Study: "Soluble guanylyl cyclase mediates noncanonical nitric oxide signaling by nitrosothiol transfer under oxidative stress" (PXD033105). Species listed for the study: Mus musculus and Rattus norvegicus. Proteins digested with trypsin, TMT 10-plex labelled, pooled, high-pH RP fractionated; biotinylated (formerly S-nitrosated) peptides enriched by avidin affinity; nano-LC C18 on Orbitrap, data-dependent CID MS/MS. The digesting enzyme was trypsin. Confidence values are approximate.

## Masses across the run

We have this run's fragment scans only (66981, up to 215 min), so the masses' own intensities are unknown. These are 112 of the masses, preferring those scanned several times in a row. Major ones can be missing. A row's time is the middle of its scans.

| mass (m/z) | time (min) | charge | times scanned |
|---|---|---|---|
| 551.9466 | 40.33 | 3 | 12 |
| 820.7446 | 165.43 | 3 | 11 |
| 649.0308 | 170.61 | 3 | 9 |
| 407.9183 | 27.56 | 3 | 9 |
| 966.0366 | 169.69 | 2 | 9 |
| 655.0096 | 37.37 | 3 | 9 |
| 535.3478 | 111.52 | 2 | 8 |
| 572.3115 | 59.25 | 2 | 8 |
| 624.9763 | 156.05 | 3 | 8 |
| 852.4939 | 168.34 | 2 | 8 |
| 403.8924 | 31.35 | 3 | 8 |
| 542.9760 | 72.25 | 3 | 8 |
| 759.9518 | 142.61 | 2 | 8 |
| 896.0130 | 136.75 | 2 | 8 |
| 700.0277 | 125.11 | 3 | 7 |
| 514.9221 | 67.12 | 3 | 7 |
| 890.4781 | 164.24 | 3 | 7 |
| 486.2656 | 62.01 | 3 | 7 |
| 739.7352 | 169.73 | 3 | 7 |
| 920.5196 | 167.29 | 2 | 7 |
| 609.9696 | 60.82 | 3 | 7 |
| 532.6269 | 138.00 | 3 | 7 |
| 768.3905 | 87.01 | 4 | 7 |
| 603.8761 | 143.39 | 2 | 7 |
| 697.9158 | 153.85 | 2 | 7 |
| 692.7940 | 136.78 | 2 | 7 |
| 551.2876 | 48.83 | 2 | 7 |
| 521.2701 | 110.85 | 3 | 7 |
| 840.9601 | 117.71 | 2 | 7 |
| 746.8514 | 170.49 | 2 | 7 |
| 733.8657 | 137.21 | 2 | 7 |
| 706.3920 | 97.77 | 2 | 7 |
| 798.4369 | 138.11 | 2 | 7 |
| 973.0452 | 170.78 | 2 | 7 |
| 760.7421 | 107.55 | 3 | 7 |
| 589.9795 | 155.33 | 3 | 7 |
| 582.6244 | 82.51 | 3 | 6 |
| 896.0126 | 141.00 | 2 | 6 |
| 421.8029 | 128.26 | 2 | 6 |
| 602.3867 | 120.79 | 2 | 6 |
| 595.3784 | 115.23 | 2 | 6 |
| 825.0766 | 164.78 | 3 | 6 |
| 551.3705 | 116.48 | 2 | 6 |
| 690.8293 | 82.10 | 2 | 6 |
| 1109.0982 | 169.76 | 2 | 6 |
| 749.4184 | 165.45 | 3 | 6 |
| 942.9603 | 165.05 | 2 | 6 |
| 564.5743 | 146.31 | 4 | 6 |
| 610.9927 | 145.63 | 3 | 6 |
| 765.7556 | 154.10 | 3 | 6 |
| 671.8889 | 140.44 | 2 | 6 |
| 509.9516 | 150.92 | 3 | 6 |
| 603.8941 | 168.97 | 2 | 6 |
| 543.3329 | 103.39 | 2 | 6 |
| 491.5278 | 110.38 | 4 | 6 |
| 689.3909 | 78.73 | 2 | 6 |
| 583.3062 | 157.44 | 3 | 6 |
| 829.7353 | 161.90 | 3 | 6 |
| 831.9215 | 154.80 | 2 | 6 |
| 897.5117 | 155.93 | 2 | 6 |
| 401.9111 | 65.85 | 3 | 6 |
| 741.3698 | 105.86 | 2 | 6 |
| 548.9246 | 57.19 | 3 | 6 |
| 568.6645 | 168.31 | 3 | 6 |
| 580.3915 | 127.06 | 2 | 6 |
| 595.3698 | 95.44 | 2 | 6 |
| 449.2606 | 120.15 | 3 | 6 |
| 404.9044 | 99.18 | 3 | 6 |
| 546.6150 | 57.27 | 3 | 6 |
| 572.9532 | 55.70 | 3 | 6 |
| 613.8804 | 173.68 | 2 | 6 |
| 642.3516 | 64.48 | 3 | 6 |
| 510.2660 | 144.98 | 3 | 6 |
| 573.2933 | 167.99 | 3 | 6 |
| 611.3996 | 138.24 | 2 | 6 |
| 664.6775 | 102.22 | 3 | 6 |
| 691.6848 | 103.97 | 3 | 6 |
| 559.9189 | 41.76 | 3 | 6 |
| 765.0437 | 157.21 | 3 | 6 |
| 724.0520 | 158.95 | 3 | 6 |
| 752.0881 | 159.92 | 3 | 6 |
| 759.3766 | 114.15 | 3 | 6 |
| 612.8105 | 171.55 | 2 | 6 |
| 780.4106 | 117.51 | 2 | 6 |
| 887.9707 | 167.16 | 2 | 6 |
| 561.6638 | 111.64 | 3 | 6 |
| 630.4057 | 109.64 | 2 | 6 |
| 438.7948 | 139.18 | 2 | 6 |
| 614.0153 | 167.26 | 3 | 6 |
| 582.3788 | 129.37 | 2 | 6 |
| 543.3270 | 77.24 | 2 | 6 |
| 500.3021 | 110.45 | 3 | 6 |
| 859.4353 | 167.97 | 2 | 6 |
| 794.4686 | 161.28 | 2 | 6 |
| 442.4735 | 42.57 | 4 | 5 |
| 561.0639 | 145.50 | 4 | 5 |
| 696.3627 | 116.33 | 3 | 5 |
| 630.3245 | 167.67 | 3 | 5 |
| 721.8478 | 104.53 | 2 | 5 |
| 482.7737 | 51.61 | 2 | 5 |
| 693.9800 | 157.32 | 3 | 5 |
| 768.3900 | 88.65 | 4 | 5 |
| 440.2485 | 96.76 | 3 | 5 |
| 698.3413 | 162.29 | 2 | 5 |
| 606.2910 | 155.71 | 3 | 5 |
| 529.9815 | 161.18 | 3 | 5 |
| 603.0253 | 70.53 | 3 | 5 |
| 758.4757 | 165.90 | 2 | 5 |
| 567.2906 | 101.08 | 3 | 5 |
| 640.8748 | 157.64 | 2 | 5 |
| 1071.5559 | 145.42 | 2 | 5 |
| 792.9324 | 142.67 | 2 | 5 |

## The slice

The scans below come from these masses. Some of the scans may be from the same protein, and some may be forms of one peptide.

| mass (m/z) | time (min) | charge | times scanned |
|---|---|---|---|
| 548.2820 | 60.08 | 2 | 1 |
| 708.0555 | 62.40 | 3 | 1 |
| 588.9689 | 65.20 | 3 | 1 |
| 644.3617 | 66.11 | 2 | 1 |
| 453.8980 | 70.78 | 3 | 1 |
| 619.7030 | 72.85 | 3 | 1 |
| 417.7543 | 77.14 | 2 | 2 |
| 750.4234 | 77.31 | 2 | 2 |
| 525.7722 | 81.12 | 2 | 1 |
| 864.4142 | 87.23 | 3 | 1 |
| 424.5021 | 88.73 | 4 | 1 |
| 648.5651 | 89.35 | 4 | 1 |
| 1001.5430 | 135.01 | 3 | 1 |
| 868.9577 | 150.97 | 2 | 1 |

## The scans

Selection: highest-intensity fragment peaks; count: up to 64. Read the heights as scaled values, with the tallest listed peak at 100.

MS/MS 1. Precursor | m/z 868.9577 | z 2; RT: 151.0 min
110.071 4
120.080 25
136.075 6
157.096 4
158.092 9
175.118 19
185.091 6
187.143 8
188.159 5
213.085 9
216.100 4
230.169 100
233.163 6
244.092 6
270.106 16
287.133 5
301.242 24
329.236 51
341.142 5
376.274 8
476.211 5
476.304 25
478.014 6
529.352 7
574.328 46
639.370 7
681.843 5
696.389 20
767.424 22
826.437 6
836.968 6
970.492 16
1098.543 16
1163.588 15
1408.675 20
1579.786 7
Plausible peptides:
- [TMT6plex]-VFYGAPSPDGALGTR, 99%
Protein: Probable inactive tRNA-specific adenosine deaminase-like protein 3 (Adat3, Q561R2, Rattus norvegicus)
Assignments:
ion	m/z
y1	175.118
y6	574.328
y10	970.492
y12	1098.543
y14	1408.675
b1	329.236
b2	476.304
b3	639.370
b4	696.389
b5	767.424
b9	1163.588
y1-NH3	158.092
a1	301.242
internal-PS-CO	157.096
internal-PS	185.091
internal-PD	213.085
internal-DGA	244.092
internal-PDG	270.106
internal-PDGA	341.142
imm(F)	120.080
imm(Y)	136.075
tag ion	230.169

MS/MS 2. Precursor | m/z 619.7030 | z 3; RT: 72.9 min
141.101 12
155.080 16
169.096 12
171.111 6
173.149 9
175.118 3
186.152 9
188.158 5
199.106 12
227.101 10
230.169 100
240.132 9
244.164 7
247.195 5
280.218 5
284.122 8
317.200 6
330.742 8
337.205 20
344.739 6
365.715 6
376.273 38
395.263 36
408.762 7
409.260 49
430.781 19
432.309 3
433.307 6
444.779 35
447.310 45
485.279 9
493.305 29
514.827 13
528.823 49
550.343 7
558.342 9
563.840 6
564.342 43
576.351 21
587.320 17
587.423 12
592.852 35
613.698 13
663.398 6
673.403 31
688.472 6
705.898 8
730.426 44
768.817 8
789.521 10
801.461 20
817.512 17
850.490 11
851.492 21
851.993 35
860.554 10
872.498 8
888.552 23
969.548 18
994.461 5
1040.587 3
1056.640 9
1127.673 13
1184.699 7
Plausible peptides:
- [TMT6plex]-K[TMT6plex]TEAPAAGPEAK[TMT6plex], 99%
Protein: Brain acid soluble protein 1 (Basp1, Q05175, Rattus norvegicus)
Assignments:
ion	m/z
y1	376.273
y2	447.310
y3	576.351
y4	673.403
y4++	337.205
y5	730.426
y5++	365.715
y6	801.461
y7	872.498
y8	969.548
y8++	485.279
y9	1040.587
b1	587.423
b2	688.472
b2++	344.739
b3	817.512
b3++	409.260
b4	888.552
b4++	444.779
b5++	493.305
b6	1056.640
b6++	528.823
b7	1127.673
b7++	564.342
b8	1184.699
b8++	592.852
b10++	705.898
y3-H2O	558.342
a3	789.521
a4	860.554
prec-H2O+++	613.698
internal-AP-CO	141.101
internal-GP	155.080
internal-AP	169.096
internal-PE-CO	199.106
internal-PE	227.101
internal-APA	240.132
internal-GPE	284.122
tag ion	230.169

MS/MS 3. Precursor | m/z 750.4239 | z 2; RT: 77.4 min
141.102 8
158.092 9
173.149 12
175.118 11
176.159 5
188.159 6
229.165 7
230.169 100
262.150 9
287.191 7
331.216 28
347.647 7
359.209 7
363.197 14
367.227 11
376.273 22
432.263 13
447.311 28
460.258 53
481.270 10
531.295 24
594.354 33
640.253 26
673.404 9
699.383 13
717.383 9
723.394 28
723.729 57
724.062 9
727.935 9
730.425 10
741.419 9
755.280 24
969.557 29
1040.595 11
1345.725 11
Against scan 2, the neutral mass is about 357.25 Da lighter. Shared peaks include that scan's y1, y2, y4, y5, y8 and y9. Shifted by that mass: that scan's b2 to 331.216 (b1 here), b3 to 460.258 (b2 here), b4 to 531.295 (b3 here), b6 to 699.383 (b5 here).
Plausible peptides:
- [TMT6plex]-TEAPAAGPEAK[TMT6plex], 99%
Protein: Brain acid soluble protein 1 (Basp1, Q05175, Rattus norvegicus)
Assignments:
ion	m/z
y1	376.273
y2	447.311
y4	673.404
y5	730.425
y8	969.557
y9	1040.595
b1	331.216
b2	460.258
b3	531.295
b5	699.383
a2	432.263
prec-H2O++	741.419
tag ion	230.169

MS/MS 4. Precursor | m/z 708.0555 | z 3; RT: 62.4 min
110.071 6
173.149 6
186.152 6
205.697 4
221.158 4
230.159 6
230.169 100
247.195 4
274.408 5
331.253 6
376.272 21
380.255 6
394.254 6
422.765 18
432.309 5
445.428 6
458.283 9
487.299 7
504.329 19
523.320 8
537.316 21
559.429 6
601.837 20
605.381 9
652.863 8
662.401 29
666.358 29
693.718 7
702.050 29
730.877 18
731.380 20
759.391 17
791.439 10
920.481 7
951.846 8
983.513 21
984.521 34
Plausible peptides:
- [TMT6plex]-K[TMT6plex]AEGAGTEEEGTQK[TMT6plex], 99%
Protein: Brain acid soluble protein 1 (Basp1, Q05175, Rattus norvegicus)
Assignments:
ion	m/z
y1	376.272
y2	504.329
y3	605.381
y4	662.401
y5	791.439
y6	920.481
b3++	394.254
b4++	422.765
b5++	458.283
b7++	537.316
b8++	601.837
b9++	666.358
b10++	730.877
b11++	759.391
y2-NH3	487.299
a1	559.429
prec-H2O+++	702.050
tag ion	230.169
b10++ iso1	731.380

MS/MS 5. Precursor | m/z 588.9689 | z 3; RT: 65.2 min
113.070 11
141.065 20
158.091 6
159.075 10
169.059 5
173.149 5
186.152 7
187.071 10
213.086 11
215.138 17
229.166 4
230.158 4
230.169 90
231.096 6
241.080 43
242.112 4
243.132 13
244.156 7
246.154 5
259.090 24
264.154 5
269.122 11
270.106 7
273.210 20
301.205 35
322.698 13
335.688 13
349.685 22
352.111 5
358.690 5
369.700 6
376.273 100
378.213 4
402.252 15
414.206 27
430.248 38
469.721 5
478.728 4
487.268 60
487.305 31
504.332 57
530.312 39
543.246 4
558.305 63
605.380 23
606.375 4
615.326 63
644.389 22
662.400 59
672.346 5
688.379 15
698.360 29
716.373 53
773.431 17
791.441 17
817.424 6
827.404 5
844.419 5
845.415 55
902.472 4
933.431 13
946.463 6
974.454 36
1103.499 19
Compared with scan 4, the neutral mass is about 357.26 Da lighter. Shared peaks include scan 4's y1, y2, y3, y4 and y5.
Plausible peptides:
- [TMT6plex]-AEGAGTEEEGTQK[TMT6plex], 99%
Protein: Brain acid soluble protein 1 (Basp1, Q05175, Rattus norvegicus)
Assignments:
ion	m/z
y1	376.273
y2	504.332
y3	605.380
y4	662.400
y5	791.441
b1	301.205
b2	430.248
b3	487.268
b4	558.305
b5	615.326
b6	716.373
b7	845.415
b8	974.454
b9	1103.499
y2-NH3	487.305
y2-NH3++	244.156
y4-H2O	644.389
y4-H2O++	322.698
y5-H2O	773.431
y6-H2O	902.472
b6-H2O	698.360
b7-H2O	827.404
a1	273.210
a2	402.252
a4	530.312
a6	688.379
a7	817.424
a8	946.463
internal-GT-H2O	141.065
internal-GT	159.075
internal-EG-H2O	169.059
internal-EG	187.071
internal-TE-H2O	213.086
internal-TE	231.096
internal-EE-H2O	241.080
internal-EE	259.090
tag ion	230.169

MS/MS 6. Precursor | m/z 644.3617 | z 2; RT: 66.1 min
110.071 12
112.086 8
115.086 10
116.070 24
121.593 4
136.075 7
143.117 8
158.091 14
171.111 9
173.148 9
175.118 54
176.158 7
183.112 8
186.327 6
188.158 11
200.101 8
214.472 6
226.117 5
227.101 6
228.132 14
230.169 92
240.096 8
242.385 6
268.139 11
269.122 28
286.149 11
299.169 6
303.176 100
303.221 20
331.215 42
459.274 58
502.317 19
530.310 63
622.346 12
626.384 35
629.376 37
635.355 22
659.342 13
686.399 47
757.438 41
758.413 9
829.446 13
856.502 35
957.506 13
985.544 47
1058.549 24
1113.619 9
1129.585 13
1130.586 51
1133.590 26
Plausible peptides:
- [TMT6plex]-TQAVGAVEQR, 99%
Protein: Protein KTI12 homolog (Kti12, Q5I0L7, Rattus norvegicus)
Assignments:
ion	m/z
y1	175.118
y2	303.176
y6	659.342
y7	758.413
y8	829.446
y9	957.506
b1	331.215
b2	459.274
b3	530.310
b4	629.376
b5	686.399
b6	757.438
b7	856.502
b8	985.544
y1-NH3	158.091
y2-NH3	286.149
a1	303.221
a3	502.317
prec-H2O++	635.355
internal-AV-CO	143.117
internal-AV	171.111
internal-QA	200.101
internal-AVG	228.132
internal-QAV	299.169
imm(R-NH3)	112.086
tag ion	230.169

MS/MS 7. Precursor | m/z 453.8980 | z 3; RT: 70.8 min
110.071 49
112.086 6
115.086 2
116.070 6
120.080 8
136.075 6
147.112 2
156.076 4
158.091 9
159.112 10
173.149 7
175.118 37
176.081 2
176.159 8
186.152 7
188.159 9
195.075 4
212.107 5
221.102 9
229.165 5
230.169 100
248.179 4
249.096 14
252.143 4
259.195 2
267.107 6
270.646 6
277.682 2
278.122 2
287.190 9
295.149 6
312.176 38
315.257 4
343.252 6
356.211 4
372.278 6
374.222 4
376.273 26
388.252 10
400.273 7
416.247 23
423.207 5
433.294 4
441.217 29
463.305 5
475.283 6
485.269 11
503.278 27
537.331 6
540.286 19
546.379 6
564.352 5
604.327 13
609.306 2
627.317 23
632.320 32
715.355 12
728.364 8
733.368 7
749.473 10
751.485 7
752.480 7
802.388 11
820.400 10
Plausible peptides:
- [TMT6plex]-WSETSVEHR, 99%
Protein: Transmembrane 9 superfamily member 1 (Tm9sf1, Q66HF2, Rattus norvegicus)
Assignments:
ion	m/z
y1	175.118
y2	312.176
y3	441.217
y4	540.286
y4++	270.646
y5	627.317
y6	728.364
b1	416.247
b2	503.278
b3	632.320
b4	733.368
b5	820.400
y1-NH3	158.091
y2-NH3	295.149
y3-H2O	423.207
y3-H2O++	212.107
y5-H2O	609.306
b2-H2O	485.269
b4-H2O	715.355
b5-H2O	802.388
a1	388.252
a2	475.283
a3	604.327
internal-EH-H2O	249.096
internal-EH	267.107
imm(H)	110.071
imm(R-NH3)	112.086
tag ion	230.169

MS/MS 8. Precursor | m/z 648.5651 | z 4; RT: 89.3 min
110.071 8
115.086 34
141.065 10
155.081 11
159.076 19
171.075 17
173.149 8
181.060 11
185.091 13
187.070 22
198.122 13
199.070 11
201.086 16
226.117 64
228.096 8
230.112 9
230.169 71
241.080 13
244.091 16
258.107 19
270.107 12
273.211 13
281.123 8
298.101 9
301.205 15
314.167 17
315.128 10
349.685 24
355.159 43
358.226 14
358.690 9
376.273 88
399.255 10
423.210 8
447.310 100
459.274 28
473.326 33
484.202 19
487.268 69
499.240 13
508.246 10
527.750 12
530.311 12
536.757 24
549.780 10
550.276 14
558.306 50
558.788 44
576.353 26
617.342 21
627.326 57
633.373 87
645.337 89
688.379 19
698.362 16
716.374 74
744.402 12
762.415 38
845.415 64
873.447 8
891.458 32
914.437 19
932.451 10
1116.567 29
Plausible peptides:
- [TMT6plex]-AGEASAESTGAADGAPQEEGEAK[TMT6plex], 99%
Protein: Brain acid soluble protein 1 (Basp1, Q05175, Rattus norvegicus)
Assignments:
ion	m/z
y1	376.273
y2	447.310
y3	576.353
y4	633.373
y5	762.415
y6	891.458
y8	1116.567
y8++	558.788
b1	301.205
b2	358.226
b3	487.268
b4	558.306
b5	645.337
b6	716.374
b7	845.415
b8	932.451
y5-H2O	744.402
y6-H2O	873.447
y8-H2O++	549.780
y8-NH3++	550.276
b5-H2O	627.326
b6-H2O	698.362
b8-H2O	914.437
a1	273.211
a3	459.274
a4	530.311
a5	617.342
a6	688.379
internal-AS-H2O	141.065
internal-AS	159.076
internal-GE	187.070
internal-PQ-CO	198.122
internal-EA	201.086
internal-PQ	226.117
internal-ASA	230.112
internal-ADG	244.091
internal-QE	258.107
internal-GAAD	315.128
internal-PQE	355.159
internal-PQEE	484.202
tag ion	230.169

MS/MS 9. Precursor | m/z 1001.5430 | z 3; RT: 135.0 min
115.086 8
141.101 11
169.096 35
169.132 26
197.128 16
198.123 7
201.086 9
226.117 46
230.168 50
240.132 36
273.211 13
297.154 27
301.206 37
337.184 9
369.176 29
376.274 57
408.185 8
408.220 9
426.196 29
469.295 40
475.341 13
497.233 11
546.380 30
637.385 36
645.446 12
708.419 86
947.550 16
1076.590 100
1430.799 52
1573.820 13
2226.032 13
Plausible peptides:
- [TMT6plex]-APAPAAPAAEPQAEAPVASSEQSVAVK[TMT6plex], 90%
Protein: Brain acid soluble protein 1 (Basp1, Q05175, Rattus norvegicus)
Assignments:
ion	m/z
y1	376.274
y2	475.341
y3	546.380
y4	645.446
y12	1430.799
b1	301.206
b3	469.295
b5	637.385
b6	708.419
b9	947.550
b10	1076.590
a1	273.211
internal-PA-CO	141.101
internal-PA	169.096
internal-PV-CO	169.132
internal-PV	197.128
internal-PQ-CO	198.123
internal-AE	201.086
internal-PQ	226.117
internal-APA	240.132
internal-PQA	297.154
internal-PAPA	337.184
internal-PAAE	369.176
internal-PAPAA	408.220
internal-AEPQ	426.196
internal-PQAEA	497.233
tag ion	230.168

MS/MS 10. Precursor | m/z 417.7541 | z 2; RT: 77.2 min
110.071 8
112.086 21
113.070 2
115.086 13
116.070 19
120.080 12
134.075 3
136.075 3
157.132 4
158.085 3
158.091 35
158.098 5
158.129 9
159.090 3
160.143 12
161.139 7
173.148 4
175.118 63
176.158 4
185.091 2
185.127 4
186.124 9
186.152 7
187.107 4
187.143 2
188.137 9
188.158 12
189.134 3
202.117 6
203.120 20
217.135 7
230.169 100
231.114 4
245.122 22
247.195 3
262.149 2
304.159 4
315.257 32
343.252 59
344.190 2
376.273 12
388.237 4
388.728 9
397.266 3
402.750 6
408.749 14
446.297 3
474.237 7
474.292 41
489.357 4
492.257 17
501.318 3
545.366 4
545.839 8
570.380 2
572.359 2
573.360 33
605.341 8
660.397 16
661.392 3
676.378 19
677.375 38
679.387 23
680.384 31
Plausible peptides: none found

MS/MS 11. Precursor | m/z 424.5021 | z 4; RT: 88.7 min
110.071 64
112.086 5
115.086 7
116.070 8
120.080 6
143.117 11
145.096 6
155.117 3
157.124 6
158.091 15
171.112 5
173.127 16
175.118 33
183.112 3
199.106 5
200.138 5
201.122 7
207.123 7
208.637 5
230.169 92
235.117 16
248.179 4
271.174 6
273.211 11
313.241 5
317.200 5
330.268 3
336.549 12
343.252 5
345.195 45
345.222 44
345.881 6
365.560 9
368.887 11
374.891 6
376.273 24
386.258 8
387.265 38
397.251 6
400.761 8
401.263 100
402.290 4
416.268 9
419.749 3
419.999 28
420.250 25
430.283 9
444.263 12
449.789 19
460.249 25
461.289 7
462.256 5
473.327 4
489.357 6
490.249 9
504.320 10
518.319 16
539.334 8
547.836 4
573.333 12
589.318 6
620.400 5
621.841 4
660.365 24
Plausible peptides:
- [TMT6plex]-DVK[TMT6plex]PHSLDGLR, 99%
Protein: Transmembrane 9 superfamily member 1 (Tm9sf1, Q66HF2, Rattus norvegicus)
Assignments:
ion	m/z
y1	175.118
y3	345.222
y4	460.249
y5	573.333
y6	660.365
b1	345.195
b2	444.263
b3++	401.263
b4++	449.789
b5++	518.319
b5+++	345.881
b6+++	374.891
y1-NH3	158.091
y2-NH3	271.174
a1	317.200
a2	416.268
prec-H2O++++	419.999
prec-NH3++++	420.250
internal-GL-CO	143.117
internal-GL	171.112
internal-SL-CO	173.127
internal-SL-H2O	183.112
internal-SL	201.122
internal-PH-CO	207.123
internal-PH	235.117
imm(H)	110.071
imm(R-NH3)	112.086
tag ion	230.169

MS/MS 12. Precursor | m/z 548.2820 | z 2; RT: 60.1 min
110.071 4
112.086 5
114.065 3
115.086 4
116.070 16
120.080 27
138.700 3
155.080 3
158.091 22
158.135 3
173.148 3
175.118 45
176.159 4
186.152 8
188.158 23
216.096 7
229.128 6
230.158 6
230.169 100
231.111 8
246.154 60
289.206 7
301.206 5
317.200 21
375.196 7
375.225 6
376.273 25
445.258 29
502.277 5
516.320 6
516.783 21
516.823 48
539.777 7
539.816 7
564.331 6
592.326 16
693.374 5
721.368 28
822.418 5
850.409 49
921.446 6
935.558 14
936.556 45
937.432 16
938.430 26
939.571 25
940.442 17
Plausible peptides:
- [TMT6plex]-SQFEEAR, 99%
Protein: Probable inactive tRNA-specific adenosine deaminase-like protein 3 (Adat3, Q561R2, Rattus norvegicus)
Assignments:
ion	m/z
y1	175.118
y2	246.154
y3	375.196
b1	317.200
b2	445.258
b3	592.326
b4	721.368
b5	850.409
b6	921.446
y1-NH3	158.091
y2-NH3	229.128
a1	289.206
a3	564.331
a4	693.374
a5	822.418
imm(R-NH3)	112.086
imm(F)	120.080
tag ion	230.169

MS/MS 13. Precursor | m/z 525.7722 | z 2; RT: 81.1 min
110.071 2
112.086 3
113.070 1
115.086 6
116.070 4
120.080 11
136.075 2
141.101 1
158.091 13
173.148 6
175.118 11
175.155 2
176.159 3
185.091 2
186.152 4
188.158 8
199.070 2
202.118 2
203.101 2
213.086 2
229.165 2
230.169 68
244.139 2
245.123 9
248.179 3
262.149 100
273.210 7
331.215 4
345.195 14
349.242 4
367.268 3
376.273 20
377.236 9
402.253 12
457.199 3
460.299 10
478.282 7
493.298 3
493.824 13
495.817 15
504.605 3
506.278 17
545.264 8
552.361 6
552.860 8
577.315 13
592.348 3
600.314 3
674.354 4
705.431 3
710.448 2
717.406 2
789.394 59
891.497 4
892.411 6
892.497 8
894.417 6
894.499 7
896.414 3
Plausible peptides:
- [TMT6plex]-FEAPDSR, 95%
Protein: Protein KTI12 homolog (Kti12, Q5I0L7, Rattus norvegicus)
Assignments:
ion	m/z
y1	175.118
y2	262.149
y5	545.264
b1	377.236
b2	506.278
b3	577.315
b5	789.394
y1-NH3	158.091
y2-H2O	244.139
y2-NH3	245.123
y4-NH3	457.199
a1	349.242
a2	478.282
internal-PD-CO	185.091
internal-PD	213.086
imm(R-NH3)	112.086
imm(F)	120.080
tag ion	230.169

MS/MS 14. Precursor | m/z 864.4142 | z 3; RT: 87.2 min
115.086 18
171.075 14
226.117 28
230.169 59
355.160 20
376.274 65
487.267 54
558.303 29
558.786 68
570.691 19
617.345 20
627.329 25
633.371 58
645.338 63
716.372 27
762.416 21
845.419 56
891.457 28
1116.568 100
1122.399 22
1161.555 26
Same neutral mass as scan 8, at another charge, but 2 min earlier. Recurring here: scan 8's b6, b7, y1, y4, y5, y6, y8 and y8++.
Plausible peptides:
- [TMT6plex]-AGEASAESTGAADGAPQEEGEAK[TMT6plex], 99%
Protein: Brain acid soluble protein 1 (Basp1, Q05175, Rattus norvegicus)
Assignments:
ion	m/z
y1	376.274
y4	633.371
y5	762.416
y6	891.457
y8	1116.568
y8++	558.786
b3	487.267
b4	558.303
b5	645.338
b6	716.372
b7	845.419
b11	1161.555
b5-H2O	627.329
a5	617.345
internal-PQ	226.117
internal-PQE	355.160
tag ion	230.169

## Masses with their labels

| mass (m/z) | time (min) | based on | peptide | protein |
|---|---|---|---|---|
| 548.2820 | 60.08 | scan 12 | [TMT6plex]-SQFEEAR | Adat3 |
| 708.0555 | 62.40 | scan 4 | [TMT6plex]-K[TMT6plex]AEGAGTEEEGTQK[TMT6plex] | Basp1 |
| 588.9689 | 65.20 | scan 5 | [TMT6plex]-AEGAGTEEEGTQK[TMT6plex] | Basp1 |
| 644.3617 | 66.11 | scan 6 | [TMT6plex]-TQAVGAVEQR | Kti12 |
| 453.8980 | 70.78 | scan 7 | [TMT6plex]-WSETSVEHR | Tm9sf1 |
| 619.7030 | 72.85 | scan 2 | [TMT6plex]-K[TMT6plex]TEAPAAGPEAK[TMT6plex] | Basp1 |
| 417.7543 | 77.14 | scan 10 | unknown | - |
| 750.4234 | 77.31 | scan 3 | [TMT6plex]-TEAPAAGPEAK[TMT6plex] | Basp1 |
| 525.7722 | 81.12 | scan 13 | [TMT6plex]-FEAPDSR | Kti12 |
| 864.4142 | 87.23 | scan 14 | [TMT6plex]-AGEASAESTGAADGAPQEEGEAK[TMT6plex] | Basp1 |
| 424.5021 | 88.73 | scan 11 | [TMT6plex]-DVK[TMT6plex]PHSLDGLR | Tm9sf1 |
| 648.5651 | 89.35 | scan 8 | [TMT6plex]-AGEASAESTGAADGAPQEEGEAK[TMT6plex] | Basp1 |
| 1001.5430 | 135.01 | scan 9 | [TMT6plex]-APAPAAPAAEPQAEAPVASSEQSVAVK[TMT6plex] | Basp1 |
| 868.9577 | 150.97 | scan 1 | [TMT6plex]-VFYGAPSPDGALGTR | Adat3 |

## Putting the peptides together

- Scans 1 and 12: 2 peptides of Probable inactive tRNA-specific adenosine deaminase-like protein 3 (Adat3, Q561R2, Rattus norvegicus). These scans cover residues 137-143 and 304-318 of its 349 residues.
- Scans 2, 3, 4, 5, 8, 9 and 14: 6 peptides of Brain acid soluble protein 1 (Basp1, Q05175, Rattus norvegicus). These scans cover residues 25-38, 123-157 and 193-219 of its 220 residues.
- Scans 6 and 13: 2 peptides of Protein KTI12 homolog (Kti12, Q5I0L7, Rattus norvegicus). These scans cover residues 144-153 and 212-218 of its 350 residues.
- Scans 7 and 11: 2 peptides of Transmembrane 9 superfamily member 1 (Tm9sf1, Q66HF2, Rattus norvegicus). These scans cover residues 183-193 and 208-216 of its 589 residues.